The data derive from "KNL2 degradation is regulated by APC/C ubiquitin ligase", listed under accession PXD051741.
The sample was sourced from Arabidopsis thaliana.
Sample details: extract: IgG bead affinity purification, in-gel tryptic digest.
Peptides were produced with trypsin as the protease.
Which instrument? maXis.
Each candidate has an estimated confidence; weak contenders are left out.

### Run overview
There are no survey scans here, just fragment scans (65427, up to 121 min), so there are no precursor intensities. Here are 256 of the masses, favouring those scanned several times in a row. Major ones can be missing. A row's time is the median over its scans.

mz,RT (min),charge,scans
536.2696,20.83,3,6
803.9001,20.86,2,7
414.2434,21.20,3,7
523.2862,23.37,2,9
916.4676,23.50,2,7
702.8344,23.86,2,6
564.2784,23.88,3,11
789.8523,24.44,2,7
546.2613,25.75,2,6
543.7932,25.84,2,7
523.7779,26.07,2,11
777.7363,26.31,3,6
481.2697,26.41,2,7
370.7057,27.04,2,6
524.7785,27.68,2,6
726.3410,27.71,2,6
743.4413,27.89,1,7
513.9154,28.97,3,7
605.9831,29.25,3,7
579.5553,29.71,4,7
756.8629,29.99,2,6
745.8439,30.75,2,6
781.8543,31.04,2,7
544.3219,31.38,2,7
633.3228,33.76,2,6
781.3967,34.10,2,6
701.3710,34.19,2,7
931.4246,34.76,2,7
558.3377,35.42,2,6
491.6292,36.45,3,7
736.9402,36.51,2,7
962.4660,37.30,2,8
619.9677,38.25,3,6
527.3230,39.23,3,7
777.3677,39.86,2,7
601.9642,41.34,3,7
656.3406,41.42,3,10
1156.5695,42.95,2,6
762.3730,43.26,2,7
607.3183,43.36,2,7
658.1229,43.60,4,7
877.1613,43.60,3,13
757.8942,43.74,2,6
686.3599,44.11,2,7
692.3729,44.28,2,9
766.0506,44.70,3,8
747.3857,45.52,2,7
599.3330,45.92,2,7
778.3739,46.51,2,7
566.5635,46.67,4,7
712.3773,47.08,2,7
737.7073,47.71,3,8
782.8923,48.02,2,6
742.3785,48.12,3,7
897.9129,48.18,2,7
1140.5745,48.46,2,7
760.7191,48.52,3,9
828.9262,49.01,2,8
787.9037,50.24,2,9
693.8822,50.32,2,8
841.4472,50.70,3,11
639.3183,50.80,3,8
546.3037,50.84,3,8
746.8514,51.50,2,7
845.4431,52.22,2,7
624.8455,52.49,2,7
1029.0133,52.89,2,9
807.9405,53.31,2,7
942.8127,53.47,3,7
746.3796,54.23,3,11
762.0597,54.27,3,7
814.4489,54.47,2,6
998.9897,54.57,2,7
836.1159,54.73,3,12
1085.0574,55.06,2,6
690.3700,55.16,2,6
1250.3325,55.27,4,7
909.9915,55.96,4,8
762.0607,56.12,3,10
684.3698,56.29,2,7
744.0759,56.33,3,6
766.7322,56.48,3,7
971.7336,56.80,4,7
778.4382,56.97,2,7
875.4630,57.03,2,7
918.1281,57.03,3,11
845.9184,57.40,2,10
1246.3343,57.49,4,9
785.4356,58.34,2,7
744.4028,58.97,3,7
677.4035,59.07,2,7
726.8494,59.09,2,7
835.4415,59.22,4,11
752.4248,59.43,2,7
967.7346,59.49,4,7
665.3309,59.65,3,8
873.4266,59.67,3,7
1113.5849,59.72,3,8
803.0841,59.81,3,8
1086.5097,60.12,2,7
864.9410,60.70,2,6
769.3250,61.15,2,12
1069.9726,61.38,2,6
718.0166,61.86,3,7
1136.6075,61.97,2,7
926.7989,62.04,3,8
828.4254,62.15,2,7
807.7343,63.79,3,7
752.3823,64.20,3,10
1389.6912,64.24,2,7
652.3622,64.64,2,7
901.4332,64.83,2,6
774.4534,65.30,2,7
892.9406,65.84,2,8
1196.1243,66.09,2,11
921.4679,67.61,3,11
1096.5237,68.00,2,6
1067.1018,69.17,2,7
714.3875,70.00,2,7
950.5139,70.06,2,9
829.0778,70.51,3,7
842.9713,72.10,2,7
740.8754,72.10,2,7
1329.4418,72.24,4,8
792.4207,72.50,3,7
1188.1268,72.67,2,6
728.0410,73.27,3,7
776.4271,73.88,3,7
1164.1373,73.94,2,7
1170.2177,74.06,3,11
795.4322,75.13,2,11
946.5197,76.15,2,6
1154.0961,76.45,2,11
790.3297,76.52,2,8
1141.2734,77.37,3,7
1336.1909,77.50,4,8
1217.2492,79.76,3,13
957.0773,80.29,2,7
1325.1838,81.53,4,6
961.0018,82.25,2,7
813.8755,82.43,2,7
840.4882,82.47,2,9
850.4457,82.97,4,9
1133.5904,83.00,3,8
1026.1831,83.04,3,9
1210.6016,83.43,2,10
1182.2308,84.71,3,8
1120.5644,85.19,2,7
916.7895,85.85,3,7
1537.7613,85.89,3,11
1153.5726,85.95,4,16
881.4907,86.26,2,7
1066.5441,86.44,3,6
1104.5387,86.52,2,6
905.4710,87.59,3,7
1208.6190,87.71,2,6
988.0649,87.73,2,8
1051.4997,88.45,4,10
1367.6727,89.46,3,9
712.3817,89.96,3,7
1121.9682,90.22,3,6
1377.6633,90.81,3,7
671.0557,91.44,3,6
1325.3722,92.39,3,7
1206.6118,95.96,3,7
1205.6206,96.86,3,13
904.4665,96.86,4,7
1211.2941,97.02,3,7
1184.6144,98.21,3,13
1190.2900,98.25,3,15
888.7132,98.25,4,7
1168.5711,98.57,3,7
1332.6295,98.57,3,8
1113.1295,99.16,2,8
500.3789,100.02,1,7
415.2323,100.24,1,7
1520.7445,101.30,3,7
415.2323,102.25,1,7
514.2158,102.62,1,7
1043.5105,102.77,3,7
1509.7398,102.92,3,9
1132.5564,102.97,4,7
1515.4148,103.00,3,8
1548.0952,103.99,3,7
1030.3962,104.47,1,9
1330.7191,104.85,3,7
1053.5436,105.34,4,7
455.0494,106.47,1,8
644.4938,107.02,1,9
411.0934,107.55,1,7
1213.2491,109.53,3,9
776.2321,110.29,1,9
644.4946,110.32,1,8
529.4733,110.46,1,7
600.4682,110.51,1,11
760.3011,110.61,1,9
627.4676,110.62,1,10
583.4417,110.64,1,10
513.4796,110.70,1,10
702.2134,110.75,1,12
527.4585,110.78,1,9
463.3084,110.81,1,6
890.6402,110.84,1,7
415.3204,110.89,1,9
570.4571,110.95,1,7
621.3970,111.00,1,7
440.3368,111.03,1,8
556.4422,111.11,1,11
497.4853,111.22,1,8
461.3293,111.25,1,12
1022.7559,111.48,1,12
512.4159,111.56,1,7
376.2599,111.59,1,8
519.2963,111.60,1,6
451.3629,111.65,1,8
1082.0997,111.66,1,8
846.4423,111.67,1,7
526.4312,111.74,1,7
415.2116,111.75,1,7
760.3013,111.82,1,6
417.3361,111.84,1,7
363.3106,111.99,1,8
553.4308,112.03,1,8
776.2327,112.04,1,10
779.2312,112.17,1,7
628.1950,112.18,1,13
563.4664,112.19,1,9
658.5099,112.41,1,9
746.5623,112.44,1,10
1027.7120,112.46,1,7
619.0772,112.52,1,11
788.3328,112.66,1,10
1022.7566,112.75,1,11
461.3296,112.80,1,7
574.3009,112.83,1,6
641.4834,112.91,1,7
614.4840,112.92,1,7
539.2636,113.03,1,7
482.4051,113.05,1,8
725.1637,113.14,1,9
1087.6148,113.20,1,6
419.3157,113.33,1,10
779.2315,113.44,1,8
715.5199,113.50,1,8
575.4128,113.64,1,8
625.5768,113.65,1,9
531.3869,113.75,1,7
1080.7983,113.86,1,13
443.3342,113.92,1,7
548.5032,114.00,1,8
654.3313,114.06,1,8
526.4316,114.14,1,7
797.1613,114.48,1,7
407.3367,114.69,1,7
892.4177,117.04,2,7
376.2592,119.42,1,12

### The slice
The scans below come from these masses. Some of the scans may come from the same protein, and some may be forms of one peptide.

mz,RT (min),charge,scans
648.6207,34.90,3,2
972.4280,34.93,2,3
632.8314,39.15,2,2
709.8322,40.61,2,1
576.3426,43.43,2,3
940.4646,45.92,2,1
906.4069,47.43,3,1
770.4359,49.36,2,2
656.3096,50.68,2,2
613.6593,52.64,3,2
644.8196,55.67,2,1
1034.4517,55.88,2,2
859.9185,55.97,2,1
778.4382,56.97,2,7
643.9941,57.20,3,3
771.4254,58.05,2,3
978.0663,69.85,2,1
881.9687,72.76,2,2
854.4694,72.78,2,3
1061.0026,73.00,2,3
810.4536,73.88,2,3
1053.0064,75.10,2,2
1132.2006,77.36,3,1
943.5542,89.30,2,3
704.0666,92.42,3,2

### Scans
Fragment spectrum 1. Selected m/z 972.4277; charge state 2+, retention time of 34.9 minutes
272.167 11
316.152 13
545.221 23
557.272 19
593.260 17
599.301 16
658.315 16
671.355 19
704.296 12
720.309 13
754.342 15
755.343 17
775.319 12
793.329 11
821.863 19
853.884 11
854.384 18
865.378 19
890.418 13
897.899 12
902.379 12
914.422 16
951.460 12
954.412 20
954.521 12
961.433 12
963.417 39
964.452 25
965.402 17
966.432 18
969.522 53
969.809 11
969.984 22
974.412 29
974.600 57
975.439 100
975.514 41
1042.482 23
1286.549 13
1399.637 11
Match: DVSDQIEDEDQLHGTDK (fairly high)
From: Midasin (MDN1, A0A1P8AUY4)
Labelled peaks: b5 545.221, y5 557.272, b6 658.315, y13-H2O++ 755.343, y14++ 821.863, y15++ 865.378, b8 902.379, precursor-H2O++ 963.417, y9 1042.482, y11 1286.549, y12 1399.637

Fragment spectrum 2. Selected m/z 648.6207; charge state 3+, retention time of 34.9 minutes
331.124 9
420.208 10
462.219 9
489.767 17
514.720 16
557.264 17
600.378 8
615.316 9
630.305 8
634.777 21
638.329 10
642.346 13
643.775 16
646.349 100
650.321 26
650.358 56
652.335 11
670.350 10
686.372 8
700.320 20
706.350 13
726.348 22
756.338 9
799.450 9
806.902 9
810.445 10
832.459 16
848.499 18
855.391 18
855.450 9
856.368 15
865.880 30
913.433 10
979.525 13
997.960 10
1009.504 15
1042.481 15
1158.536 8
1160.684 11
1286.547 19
The same neutral mass as scan 1, in a different charge state and at about the same time. Shared peaks include that scan's y5, y9 and y11.
Match: DVSDQIEDEDQLHGTDK (fairly high)
From: Midasin (MDN1, A0A1P8AUY4)
Labelled peaks: int. SDQ 331.124, y4 420.208, y5 557.264, y11-H2O++ 634.777, y11++ 643.775, y6-H2O 652.335, y6 670.350, y12++ 700.320, y15-H2O++ 856.368, y8 913.433, y9 1042.481, y11 1286.547

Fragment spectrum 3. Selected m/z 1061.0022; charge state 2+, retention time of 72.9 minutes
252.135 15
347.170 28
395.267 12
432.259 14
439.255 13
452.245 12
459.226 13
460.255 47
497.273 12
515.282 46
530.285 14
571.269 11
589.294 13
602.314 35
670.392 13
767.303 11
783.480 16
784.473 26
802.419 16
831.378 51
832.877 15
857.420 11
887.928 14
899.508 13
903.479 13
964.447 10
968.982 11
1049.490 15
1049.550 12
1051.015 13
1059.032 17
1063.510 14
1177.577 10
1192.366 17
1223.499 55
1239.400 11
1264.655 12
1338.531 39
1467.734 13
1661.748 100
Match: AQFLPLLDPDLMDGASDM(ox)R (fairly high); alternatively AQFLPLLDPDLM(ox)DGASDMR (very low)
The doubt is over which residue is modified.
From: Midasin (MDN1, A0A1P8AUY4)
Labelled peaks for the first candidate: b3 347.170, a4 432.259, int. PLLD 439.255, b4 460.255, b6 670.392, y7 767.303, b7 783.480, y15++ 831.378, y16++ 887.928, y11 1223.499, y12 1338.531, y15 1661.748

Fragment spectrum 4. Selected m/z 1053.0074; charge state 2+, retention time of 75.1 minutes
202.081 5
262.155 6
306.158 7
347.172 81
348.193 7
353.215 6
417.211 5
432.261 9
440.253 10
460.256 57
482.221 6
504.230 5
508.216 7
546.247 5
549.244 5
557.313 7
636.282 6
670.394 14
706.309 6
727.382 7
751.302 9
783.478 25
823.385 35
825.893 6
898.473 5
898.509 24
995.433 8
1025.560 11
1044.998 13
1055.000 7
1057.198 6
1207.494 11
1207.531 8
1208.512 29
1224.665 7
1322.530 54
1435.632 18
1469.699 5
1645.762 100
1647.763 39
Relative to scan 3, the neutral mass is about 15.99 Da lighter. The peaks in common include that scan's b3, b4, b6 and b7. Moved by the same mass, divided by the ion's charge: that scan's y7 to 751.302, y11 to 1207.494, y12 to 1322.530, y15 to 1645.762, y15++ to 823.385.
Match: AQFLPLLDPDLMDGASDMR (high)
From: Midasin (MDN1, A0A1P8AUY4)
Labelled peaks: y2 306.158, b3 347.172, a4 432.261, b4 460.256, y4 508.216, b5 557.313, y6 636.282, b6 670.394, y7 751.302, b7 783.478, y15++ 823.385, b8 898.509, y9 995.433, y11 1207.494, y12 1322.530, y13 1435.632, y15 1645.762

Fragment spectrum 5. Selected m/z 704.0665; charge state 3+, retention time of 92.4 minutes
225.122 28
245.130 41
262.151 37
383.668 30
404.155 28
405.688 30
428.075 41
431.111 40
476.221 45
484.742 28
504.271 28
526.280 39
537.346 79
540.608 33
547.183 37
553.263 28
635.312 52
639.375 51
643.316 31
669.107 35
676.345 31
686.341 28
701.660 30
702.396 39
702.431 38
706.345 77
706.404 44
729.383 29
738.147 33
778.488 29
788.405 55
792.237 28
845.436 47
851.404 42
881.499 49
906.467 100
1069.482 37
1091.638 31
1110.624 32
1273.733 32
Match: LPISDLLEPIISLASSWQK (fairly high)
From: Midasin (MDN1, A0A1P8AUY4)
Labelled peaks: b5 526.280, y5 635.312, b6 639.375, y6 706.345, b8 881.499, y8 906.467, b10 1091.638, b12-H2O 1273.733

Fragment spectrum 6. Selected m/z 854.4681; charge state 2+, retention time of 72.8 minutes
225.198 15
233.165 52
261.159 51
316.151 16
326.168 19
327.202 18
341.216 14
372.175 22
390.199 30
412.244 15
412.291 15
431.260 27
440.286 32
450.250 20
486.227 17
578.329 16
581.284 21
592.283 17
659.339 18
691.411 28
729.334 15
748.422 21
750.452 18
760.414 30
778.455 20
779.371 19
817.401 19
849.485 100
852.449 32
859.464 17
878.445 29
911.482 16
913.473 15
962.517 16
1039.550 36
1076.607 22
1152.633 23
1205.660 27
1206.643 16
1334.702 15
Match: LFLEENLASIFANVK (high)
From: Midasin (MDN1, A0A1P8AUY4)
Labelled peaks: a2 233.165, b2 261.159, int. LEE 372.175, y4 431.260, y5 578.329, y12-NH3++ 659.339, y6 691.411, b6-NH3 729.334, y7 778.455, y8 849.485, b7 859.464, b8-NH3 913.473, y10 1076.607, y11 1205.660, y12 1334.702
Probable co-eluting peptide: VINLILQYLSNSISK, charge 2, m/z 853.00; its peaks: b3 327.202, b4 440.286, y7 748.422, y8 911.482, y10 1152.633

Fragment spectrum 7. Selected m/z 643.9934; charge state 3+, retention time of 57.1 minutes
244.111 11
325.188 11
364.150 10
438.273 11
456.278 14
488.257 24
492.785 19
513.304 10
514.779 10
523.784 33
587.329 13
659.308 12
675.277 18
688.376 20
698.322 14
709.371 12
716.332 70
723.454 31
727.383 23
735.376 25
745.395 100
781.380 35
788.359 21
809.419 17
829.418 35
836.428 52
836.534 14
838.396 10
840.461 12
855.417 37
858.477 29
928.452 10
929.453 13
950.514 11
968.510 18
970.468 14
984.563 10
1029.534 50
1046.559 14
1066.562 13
Match: M(ox)DGIQNLISLIGSSSHNK (fairly high)
From: Midasin (MDN1, A0A1P8AUY4)
Labelled peaks: y6 659.308, b6 675.277, y7-H2O 698.322, y7 716.332, b7 788.359, y8 829.418, b9-H2O 970.468, y10 1029.534

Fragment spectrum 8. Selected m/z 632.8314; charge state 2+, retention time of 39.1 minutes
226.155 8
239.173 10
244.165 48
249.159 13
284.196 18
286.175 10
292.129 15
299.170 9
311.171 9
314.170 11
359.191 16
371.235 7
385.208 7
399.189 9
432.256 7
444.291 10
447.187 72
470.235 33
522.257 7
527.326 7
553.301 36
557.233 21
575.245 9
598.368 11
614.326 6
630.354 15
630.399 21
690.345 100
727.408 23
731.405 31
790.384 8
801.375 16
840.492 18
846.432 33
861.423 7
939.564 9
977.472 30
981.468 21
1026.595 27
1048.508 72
Match: GLLYQPAYDPK (high)
From: Midasin (MDN1, A0A1P8AUY4)
Labelled peaks: y2-H2O 226.155, y2 244.165, b3 284.196, y3 359.191, int. PAYD 447.187, y4 522.257, y6 690.345, y7-NH3 801.375, y8 981.468

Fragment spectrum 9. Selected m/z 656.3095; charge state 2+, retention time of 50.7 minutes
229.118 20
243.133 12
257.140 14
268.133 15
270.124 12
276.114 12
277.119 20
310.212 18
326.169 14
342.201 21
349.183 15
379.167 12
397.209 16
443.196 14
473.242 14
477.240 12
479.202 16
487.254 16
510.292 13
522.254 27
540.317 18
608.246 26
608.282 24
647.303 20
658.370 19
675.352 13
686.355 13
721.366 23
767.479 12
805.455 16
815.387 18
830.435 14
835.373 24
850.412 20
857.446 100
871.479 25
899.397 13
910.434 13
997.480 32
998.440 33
Match: QWFELMQSSR (high)
From: Midasin (MDN1, A0A1P8AUY4)
Labelled peaks: y3 349.183, y4 477.240, y5 608.282, precursor-H2O++ 647.303, y6 721.366, b6 835.373, y7 850.412, y8 997.480

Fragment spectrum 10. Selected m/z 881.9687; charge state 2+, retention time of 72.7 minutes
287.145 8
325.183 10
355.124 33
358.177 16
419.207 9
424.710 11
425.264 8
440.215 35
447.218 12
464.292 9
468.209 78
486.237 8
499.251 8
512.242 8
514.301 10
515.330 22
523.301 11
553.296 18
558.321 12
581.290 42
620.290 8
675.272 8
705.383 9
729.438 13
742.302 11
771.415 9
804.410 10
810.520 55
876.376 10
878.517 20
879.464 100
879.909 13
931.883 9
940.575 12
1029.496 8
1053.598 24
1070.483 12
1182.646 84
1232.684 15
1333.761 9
Match: (pyro)-QENLIEDQPVVNLLR (fairly high)
From: Midasin (MDN1, A0A1P8AUY4)
Labelled peaks: b3 355.124, a4 440.215, b4 468.209, y4 515.330, a5 553.296, b5 581.290, y7 810.520, y9 1053.598, y10 1182.646

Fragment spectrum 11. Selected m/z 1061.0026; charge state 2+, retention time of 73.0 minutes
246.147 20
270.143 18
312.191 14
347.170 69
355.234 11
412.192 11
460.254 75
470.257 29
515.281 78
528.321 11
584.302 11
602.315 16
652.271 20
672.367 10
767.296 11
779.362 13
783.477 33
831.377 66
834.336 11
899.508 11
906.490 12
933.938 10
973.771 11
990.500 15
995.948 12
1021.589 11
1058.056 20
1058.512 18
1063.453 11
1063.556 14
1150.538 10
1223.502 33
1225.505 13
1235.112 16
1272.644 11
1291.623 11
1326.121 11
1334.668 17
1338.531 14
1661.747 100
The same precursor as scan 3 and at about the same time. The peaks in common include that scan's b3, b4, b7, y7, y11, y12, y15 and y15++.
Match: AQFLPLLDPDLMDGASDM(ox)R (fairly high)
From: Midasin (MDN1, A0A1P8AUY4)
Labelled peaks: b3 347.170, b4 460.254, y6 652.271, y7 767.296, b7 783.477, y15++ 831.377, y8-CH4SO 834.336, y11 1223.502, y12 1338.531, y15 1661.747

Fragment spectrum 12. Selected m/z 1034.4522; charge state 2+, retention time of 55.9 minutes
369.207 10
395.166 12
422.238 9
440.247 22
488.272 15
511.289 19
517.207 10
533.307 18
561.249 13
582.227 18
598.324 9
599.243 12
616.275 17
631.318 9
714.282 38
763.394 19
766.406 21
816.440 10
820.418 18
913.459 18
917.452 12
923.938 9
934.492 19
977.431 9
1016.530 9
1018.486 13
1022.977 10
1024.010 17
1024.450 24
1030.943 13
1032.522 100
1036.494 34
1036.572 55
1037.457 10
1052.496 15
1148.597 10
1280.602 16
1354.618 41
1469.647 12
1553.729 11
Match: GGPSNWDPYSEAMDVDSLK (low)
From: Exosome complex component RRP45B (RRP45B, Q9M209), if the peptide is right
Labelled peaks: b5-H2O 395.166, b6-NH3 582.227, b7 714.282, y17++ 977.431, y12 1354.618, y13 1469.647

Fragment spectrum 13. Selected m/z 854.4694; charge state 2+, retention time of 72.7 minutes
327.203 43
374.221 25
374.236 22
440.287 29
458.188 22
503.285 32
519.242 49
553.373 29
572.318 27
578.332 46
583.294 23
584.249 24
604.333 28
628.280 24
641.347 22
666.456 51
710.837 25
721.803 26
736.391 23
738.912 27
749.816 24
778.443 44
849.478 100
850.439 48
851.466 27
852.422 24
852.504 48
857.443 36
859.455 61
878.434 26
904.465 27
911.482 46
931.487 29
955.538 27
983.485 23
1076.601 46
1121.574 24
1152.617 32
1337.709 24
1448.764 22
The same precursor as scan 6 and at about the same time. Shared peaks include that scan's b7, y5, y7, y8 and y10.
Match: LFLEENLASIFANVK (fairly high)
From: Midasin (MDN1, A0A1P8AUY4)
Labelled peaks: b4 503.285, int. FLEE 519.242, y5 578.332, y7 778.443, y8 849.478, b7 859.455, y10 1076.601
Probable co-eluting peptide: VINLILQYLSNSISK, charge 2, m/z 853.00; its peaks: b3 327.203, b4 440.287, b5 553.373, b6 666.456, y8 911.482, y10 1152.617

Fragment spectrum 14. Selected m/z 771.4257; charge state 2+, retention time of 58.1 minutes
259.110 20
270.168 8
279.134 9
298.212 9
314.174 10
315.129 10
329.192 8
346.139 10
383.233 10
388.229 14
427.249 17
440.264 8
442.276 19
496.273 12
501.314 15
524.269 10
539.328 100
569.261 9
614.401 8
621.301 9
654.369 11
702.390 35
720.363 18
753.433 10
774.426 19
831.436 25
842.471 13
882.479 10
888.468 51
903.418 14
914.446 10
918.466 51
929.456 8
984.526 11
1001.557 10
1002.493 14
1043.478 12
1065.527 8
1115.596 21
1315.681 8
Match: LLAENLNC(cam)LLNVR (high)
From: Midasin (MDN1, A0A1P8AUY4)
Labelled peaks: b3 298.212, int. AEN 315.129, y3 388.229, b4 427.249, y4 501.314, b5-NH3 524.269, y5 614.401, y6 774.426, y7 888.468, y8-NH3 984.526, y8 1001.557, y9 1115.596, y11 1315.681

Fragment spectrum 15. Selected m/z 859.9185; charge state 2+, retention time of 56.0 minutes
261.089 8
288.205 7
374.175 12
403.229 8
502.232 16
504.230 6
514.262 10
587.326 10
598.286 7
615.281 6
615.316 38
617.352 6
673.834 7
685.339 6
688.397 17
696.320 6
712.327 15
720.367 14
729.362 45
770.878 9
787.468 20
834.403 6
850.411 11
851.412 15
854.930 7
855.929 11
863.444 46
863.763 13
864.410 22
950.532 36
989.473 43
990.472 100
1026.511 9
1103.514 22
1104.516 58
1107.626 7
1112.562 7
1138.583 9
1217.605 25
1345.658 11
Match: no peptide assigned
A peptide near this m/z would explain some peaks: MELQLNPGDSVMDIR, charge 2, m/z 859.42; its peaks: b2 261.089, y2 288.205, b3 374.175, y3 403.229, b4 502.232, b5 615.316, y6 720.367, b6 729.362, y9 989.473, y10 1103.514

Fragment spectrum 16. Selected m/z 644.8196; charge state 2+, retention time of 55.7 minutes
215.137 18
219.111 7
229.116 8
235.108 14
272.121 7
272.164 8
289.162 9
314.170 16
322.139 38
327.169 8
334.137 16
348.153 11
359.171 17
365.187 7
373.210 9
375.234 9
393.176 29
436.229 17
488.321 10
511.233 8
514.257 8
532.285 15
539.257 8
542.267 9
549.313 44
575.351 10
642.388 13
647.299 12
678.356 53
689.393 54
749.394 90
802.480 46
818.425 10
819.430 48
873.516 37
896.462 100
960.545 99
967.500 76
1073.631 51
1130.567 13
Match: SAYAFAELFNR (high)
From: Midasin (MDN1, A0A1P8AUY4)
Labelled peaks: int. AF 219.111, int. AY 235.108, y2 289.162, int. AEL 314.170, b3 322.139, int. FAE 348.153, b4 393.176, y3 436.229, y4-NH3 532.285, y4 549.313, y5 678.356, y6 749.394, y7 896.462, y8 967.500, y9 1130.567
Probable co-eluting peptide: TLLSAINSISLR, charge 2, m/z 644.38; its peaks: b2 215.137, y3 375.234, y4 488.321, y5 575.351, y6 689.393, y7 802.480, y8 873.516, y9 960.545, y10 1073.631

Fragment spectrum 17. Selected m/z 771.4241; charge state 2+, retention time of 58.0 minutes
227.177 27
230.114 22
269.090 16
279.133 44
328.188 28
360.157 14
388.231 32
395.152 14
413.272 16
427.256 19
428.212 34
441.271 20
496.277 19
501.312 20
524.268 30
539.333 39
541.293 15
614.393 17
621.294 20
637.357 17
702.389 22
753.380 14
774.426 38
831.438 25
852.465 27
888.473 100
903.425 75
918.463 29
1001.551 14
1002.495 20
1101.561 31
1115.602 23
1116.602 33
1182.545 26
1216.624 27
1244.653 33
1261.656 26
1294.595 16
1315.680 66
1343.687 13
Same precursor as scan 14 and at about the same time. Recurring here: that scan's y3, y4, y5, y6, y7, y8, y9 and y11.
Match: LLAENLNC(cam)LLNVR (high)
From: Midasin (MDN1, A0A1P8AUY4)
Labelled peaks: b2 227.177, y3 388.231, b4 427.256, int. LAEN 428.212, y4 501.312, b5-NH3 524.268, b5 541.293, y5 614.393, b6-NH3 637.357, y6 774.426, y7 888.473, y8 1001.551, y9 1115.602, y10 1244.653, y11 1315.680

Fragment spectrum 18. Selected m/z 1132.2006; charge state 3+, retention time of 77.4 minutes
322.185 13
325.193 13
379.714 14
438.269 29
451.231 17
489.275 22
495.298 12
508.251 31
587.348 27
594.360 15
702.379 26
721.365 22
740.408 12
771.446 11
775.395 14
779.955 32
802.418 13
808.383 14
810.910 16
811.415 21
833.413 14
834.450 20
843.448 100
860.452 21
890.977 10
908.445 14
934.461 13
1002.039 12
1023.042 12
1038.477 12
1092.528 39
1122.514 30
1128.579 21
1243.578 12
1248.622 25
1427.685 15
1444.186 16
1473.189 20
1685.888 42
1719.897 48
Match: DAVEISEHENESISQSLVEFIETSNVGEFR (fairly high)
From: Midasin (MDN1, A0A1P8AUY4)
Labelled peaks: y2 322.185, y3 451.231, y4 508.251, y6 721.365, y7 808.383, y14-H2O++ 811.415, y9 1038.477, b20++ 1122.514, b22++ 1243.578, y22-H2O++ 1248.622, y12 1427.685, b26++ 1444.186

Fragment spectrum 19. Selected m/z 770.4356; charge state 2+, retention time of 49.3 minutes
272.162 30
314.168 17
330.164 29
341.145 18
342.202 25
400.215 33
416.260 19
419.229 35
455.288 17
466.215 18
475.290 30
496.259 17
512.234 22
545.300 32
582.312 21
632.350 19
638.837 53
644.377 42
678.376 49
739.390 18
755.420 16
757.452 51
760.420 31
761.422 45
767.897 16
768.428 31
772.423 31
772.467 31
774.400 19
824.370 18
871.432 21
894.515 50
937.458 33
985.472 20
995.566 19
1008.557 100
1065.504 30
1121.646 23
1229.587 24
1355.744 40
Match: AISFLNHLVEIQR (high)
From: Midasin (MDN1, A0A1P8AUY4)
Labelled peaks: b3 272.162, int. LVE 342.202, y3 416.260, b4 419.229, int. LVEI 455.288, y4 545.300, y5 644.377, y11++ 678.376, y6 757.452, precursor-H2O++ 761.422, y7 894.515, b9 995.566, y8 1008.557, y9 1121.646, y11 1355.744

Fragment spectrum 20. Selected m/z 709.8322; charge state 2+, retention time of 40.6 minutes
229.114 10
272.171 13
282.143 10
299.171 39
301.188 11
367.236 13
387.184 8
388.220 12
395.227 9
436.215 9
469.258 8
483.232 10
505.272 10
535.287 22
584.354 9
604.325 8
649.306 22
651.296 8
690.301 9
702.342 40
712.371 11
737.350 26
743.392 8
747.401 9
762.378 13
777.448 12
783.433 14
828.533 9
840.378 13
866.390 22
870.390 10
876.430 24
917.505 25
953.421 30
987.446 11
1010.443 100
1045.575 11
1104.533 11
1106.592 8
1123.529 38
Match: AENDLNLDNLC(cam)K (fairly high)
From: Midasin (MDN1, A0A1P8AUY4)
Labelled peaks: y5 649.306, y6 762.378, y7 876.430, y9 1104.533

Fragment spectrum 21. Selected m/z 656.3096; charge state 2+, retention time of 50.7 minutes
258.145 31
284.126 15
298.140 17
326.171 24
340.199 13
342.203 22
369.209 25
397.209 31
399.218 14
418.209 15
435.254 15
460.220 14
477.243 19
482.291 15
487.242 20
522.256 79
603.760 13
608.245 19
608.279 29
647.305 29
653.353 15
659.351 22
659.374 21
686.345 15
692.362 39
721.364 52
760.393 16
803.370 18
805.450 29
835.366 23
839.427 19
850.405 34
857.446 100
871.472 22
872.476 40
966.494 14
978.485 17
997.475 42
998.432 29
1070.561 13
The same precursor as scan 9 and at about the same time. Shared peaks include scan 9's y4, y5, y6, y7 and y8.
Match: QWFELMQSSR (high)
From: Midasin (MDN1, A0A1P8AUY4)
Labelled peaks: int. LMQS 460.220, y4 477.243, y5 608.279, precursor-H2O++ 647.305, y6 721.364, y7 850.405, y8 997.475

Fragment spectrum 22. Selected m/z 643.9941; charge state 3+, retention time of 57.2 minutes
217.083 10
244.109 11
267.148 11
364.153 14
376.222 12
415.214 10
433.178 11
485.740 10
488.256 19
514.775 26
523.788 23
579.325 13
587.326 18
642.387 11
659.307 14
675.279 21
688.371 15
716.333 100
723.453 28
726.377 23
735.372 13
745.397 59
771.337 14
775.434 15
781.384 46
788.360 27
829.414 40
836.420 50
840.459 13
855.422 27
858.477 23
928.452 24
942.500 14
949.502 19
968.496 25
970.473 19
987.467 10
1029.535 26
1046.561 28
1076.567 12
Same precursor as scan 7 and at about the same time. Shared peaks include that scan's b6, b7, y6, y7, y8 and y10.
Match: M(ox)DGIQNLISLIGSSSHNK (fairly high)
From: Midasin (MDN1, A0A1P8AUY4)
Labelled peaks: y8++ 415.214, b4 433.178, y6 659.307, b6 675.279, y7 716.333, b7-NH3 771.337, b7 788.360, y8 829.414, y9 942.500, b9-H2O 970.473, y10 1029.535

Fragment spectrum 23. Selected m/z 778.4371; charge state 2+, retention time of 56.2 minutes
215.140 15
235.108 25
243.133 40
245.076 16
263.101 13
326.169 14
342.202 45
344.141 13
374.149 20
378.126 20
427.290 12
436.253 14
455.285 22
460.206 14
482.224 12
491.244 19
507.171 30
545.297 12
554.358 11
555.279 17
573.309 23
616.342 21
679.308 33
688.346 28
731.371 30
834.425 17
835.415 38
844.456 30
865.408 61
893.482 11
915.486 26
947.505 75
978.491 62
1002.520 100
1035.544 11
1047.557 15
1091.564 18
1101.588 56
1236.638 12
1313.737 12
Match: IEVLVSALDAEQLR (high)
From: Midasin (MDN1, A0A1P8AUY4)
Labelled peaks: a2 215.140, b2 243.133, b3 342.202, a4 427.290, b4 455.285, y4 545.297, b5 554.358, y5 616.342, y6 731.371, y7 844.456, y8 915.486, y9 1002.520, y10 1101.588, y12 1313.737
Probable co-eluting peptide: DFDEVLFNHFAAK, charge 2, m/z 776.88; its peaks: b2 263.101, b3 378.126, y4 436.253, b4 507.171, y7 834.425, y8 947.505

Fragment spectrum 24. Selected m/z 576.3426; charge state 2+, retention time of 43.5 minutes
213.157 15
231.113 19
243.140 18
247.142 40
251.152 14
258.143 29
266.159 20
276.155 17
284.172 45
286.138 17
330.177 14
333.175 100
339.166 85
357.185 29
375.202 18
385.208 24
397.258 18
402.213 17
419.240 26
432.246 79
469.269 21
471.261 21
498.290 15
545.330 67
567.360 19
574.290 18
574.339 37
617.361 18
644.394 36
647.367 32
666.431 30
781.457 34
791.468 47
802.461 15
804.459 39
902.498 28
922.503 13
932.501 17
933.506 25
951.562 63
Match: SLGLDVGLLHK (high)
From: Midasin (MDN1, A0A1P8AUY4)
Labelled peaks: b3 258.143, y2-H2O 266.159, y2 284.172, y3 397.258, y5 567.360, y6 666.431, y7 781.457, y9 951.562

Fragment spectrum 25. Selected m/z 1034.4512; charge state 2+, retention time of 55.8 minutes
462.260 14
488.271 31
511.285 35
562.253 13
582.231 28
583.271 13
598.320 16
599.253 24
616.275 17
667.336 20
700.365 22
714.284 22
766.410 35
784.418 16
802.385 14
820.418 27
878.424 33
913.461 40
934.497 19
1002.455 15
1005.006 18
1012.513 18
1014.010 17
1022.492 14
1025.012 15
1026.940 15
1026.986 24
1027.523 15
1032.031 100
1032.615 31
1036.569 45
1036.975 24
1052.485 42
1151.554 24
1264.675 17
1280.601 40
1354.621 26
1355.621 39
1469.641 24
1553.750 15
Match: GGPSNWDPYSEAMDVDSLK (low)
From: Exosome complex component RRP45B (RRP45B, Q9M209), if the peptide is right
Labelled peaks: y4 462.260, b6-NH3 582.231, b6 599.253, b7 714.284, y8 878.424, y12 1354.621, y12 iso1 1355.621, y13 1469.641

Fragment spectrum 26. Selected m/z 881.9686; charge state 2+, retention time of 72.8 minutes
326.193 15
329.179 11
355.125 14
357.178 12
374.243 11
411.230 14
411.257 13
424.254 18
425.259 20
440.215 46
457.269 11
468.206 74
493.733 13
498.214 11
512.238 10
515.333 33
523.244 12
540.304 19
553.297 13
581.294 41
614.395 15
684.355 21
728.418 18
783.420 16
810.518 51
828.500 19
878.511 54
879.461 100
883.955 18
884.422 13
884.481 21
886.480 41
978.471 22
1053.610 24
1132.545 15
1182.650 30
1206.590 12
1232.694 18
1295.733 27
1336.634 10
Same precursor as scan 10 and at about the same time. Recurring here: that scan's b3, b4, b5, y4, y7, y9 and y10.
Match: (pyro)-QENLIEDQPVVNLLR (high)
From: Midasin (MDN1, A0A1P8AUY4)
Labelled peaks: b3 355.125, int. ENL 357.178, int. QPVV 424.254, a4 440.215, b4 468.206, y4 515.333, a5 553.297, b5 581.294, y5 614.395, y7 810.518, y9 1053.610, y10 1182.650, y11 1295.733

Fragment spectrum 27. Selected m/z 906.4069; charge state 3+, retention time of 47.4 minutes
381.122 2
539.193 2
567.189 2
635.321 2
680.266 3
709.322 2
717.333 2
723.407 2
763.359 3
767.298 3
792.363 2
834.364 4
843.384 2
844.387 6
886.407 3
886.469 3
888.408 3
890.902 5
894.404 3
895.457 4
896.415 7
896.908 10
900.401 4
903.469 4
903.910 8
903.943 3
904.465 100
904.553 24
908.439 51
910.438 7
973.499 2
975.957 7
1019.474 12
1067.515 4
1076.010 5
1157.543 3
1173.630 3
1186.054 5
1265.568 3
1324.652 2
Match: GEC(cam)GYLSGLLYSGNNDESSEHTLSK (fairly high)
From: Midasin (MDN1, A0A1P8AUY4)
Labelled peaks: a5 539.193, b5 567.189, b6 680.266, y13++ 709.322, b7 767.298, y15++ 834.364, y23+++ 844.387, y16++ 890.902, precursor-H2O+++ 900.401, y18++ 975.957, y19++ 1019.474, y20-NH3++ 1067.515, y20++ 1076.010, y21++ 1157.543, y22++ 1186.054

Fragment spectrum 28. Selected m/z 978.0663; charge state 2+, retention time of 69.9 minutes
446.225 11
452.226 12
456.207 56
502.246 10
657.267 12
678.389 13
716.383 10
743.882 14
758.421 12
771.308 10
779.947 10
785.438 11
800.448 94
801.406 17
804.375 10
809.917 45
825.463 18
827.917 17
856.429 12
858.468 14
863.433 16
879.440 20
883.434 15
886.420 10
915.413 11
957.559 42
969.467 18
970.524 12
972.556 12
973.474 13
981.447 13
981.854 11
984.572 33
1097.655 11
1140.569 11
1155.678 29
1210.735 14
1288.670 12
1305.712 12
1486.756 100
Match: LSGVLQM(ox)LLAIPSSTPLAK (low)
From: Midasin (MDN1, A0A1P8AUY4), if the peptide is right
Labelled peaks: y8 800.448, b8 858.468, y10 984.572, y11 1097.655, b11 1155.678, y12 1210.735

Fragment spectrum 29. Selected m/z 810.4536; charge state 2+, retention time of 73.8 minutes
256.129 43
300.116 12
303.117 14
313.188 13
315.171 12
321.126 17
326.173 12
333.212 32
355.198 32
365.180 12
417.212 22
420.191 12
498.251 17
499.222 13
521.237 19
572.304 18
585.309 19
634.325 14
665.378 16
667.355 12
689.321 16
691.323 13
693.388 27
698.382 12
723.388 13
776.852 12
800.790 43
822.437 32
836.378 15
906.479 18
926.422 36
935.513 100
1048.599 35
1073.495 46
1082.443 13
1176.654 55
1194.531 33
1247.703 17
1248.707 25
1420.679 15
Match: TATVAQILENVFSVK (high)
From: Midasin (MDN1, A0A1P8AUY4)
Labelled peaks: b3-H2O 256.129, int. AQI 313.188, y3 333.212, b4-H2O 355.198, b6 572.304, y12-NH3++ 665.378, y6 693.388, y7 822.437, y8 935.513, y9 1048.599, y10 1176.654, y11 1247.703, y11 iso1 1248.707

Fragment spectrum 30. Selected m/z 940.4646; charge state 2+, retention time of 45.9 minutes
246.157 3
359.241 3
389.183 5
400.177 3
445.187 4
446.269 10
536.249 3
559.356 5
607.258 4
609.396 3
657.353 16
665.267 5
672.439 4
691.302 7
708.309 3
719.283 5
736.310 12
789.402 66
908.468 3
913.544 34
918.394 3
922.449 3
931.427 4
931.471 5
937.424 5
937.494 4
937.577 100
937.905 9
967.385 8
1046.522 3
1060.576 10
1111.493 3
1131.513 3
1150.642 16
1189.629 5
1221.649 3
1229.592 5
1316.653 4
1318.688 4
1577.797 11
Match: SSQPYQEM(ox)PGSLLSIAR (high)
From: Midasin (MDN1, A0A1P8AUY4)
Labelled peaks: y2 246.157, y3 359.241, int. QPY 389.183, b4 400.177, y4 446.269, y5 559.356, y6 672.439, b6 691.302, y14++ 789.402, precursor-CH4SO++ 908.468, y9 913.544, precursor-H2O++ 931.471, b8 967.385, y10 1060.576, y11 1189.629, y14 1577.797

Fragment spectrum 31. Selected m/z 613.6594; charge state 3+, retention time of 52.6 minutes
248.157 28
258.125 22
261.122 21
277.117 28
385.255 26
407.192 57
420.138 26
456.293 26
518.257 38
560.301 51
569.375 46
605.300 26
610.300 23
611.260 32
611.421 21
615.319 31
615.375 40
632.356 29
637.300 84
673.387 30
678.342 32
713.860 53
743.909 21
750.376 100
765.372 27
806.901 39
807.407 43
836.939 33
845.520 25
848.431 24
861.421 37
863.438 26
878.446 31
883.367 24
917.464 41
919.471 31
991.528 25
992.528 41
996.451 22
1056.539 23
Match: LLWAIDAHASELGVDTK (high)
From: Midasin (MDN1, A0A1P8AUY4)
Labelled peaks: y2 248.157, a3 385.255, y6 632.356, y13++ 678.342, y14++ 713.860, y15++ 806.901, y15++ iso1 807.407, y8 848.431, y16++ 863.438, y9 919.471, b9 991.528, y10 1056.539

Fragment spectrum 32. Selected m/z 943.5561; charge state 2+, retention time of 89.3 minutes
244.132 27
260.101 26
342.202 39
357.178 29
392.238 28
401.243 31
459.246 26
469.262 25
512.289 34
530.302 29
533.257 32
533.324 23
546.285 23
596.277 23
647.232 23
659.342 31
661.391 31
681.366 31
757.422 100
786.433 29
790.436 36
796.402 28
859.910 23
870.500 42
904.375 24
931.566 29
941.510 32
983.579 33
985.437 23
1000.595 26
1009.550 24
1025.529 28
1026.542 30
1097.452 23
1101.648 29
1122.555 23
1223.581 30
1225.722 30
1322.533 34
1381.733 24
Match: SLLSFIEILIPIAQNSK (fairly high)
From: Midasin (MDN1, A0A1P8AUY4)
Labelled peaks: b4 401.243, b5-H2O 530.302, b6 661.391, y7 757.422, b7 790.436, y8 870.500, y9 983.579, y11 1225.722

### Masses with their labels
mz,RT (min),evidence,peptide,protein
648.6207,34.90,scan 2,DVSDQIEDEDQLHGTDK,MDN1
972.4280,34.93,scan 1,DVSDQIEDEDQLHGTDK,MDN1
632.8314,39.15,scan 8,GLLYQPAYDPK,MDN1
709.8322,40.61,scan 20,AENDLNLDNLC(cam)K,MDN1
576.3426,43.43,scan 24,SLGLDVGLLHK,MDN1
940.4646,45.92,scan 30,SSQPYQEM(ox)PGSLLSIAR,MDN1
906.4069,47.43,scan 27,GEC(cam)GYLSGLLYSGNNDESSEHTLSK,MDN1
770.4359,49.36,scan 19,AISFLNHLVEIQR,MDN1
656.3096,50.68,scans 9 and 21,QWFELMQSSR,MDN1
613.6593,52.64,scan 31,LLWAIDAHASELGVDTK,MDN1
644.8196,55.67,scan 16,SAYAFAELFNR,MDN1
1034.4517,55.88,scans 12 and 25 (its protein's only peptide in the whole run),GGPSNWDPYSEAMDVDSLK (uncertain),"RRP45B, if the peptide is right (rests on one peptide)"
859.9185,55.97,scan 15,unknown,-
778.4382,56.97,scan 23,IEVLVSALDAEQLR,MDN1
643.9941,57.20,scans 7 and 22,M(ox)DGIQNLISLIGSSSHNK,MDN1
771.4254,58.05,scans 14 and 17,LLAENLNC(cam)LLNVR,MDN1
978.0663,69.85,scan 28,LSGVLQM(ox)LLAIPSSTPLAK (uncertain),"MDN1, if the peptide is right"
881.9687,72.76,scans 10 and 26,(pyro)-QENLIEDQPVVNLLR,MDN1
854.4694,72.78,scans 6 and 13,LFLEENLASIFANVK,MDN1
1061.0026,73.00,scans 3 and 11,AQFLPLLDPDLMDGASDM(ox)R,MDN1
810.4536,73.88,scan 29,TATVAQILENVFSVK,MDN1
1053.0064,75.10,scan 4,AQFLPLLDPDLMDGASDMR,MDN1
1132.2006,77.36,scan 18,DAVEISEHENESISQSLVEFIETSNVGEFR,MDN1
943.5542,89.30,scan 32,SLLSFIEILIPIAQNSK,MDN1
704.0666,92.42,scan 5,LPISDLLEPIISLASSWQK,MDN1

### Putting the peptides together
- Scans 1, 2, 3, 4, 5, 6, 7, 8, 9, 10, 11, 13, 14, 16, 17, 18, 19, 20, 21, 22, 23, 24, 26, 27, 29, 30, 31 and 32: 20 peptides of Midasin (MDN1, A0A1P8AUY4). These scans cover residues 3008-3024, 3071-3085, 3104-3120, 3156-3173, 3258-3282, 3442-3452, 3764-3782, 3818-3847, 3965-3997, 4105-4115, 4180-4192, 4197-4207, 4287-4303, 4379-4391, 4403-4417, 4449-4460, 4566-4582, 5262-5276 and 5390-5399 of its 5400 residues. Scan 28 may belong here too.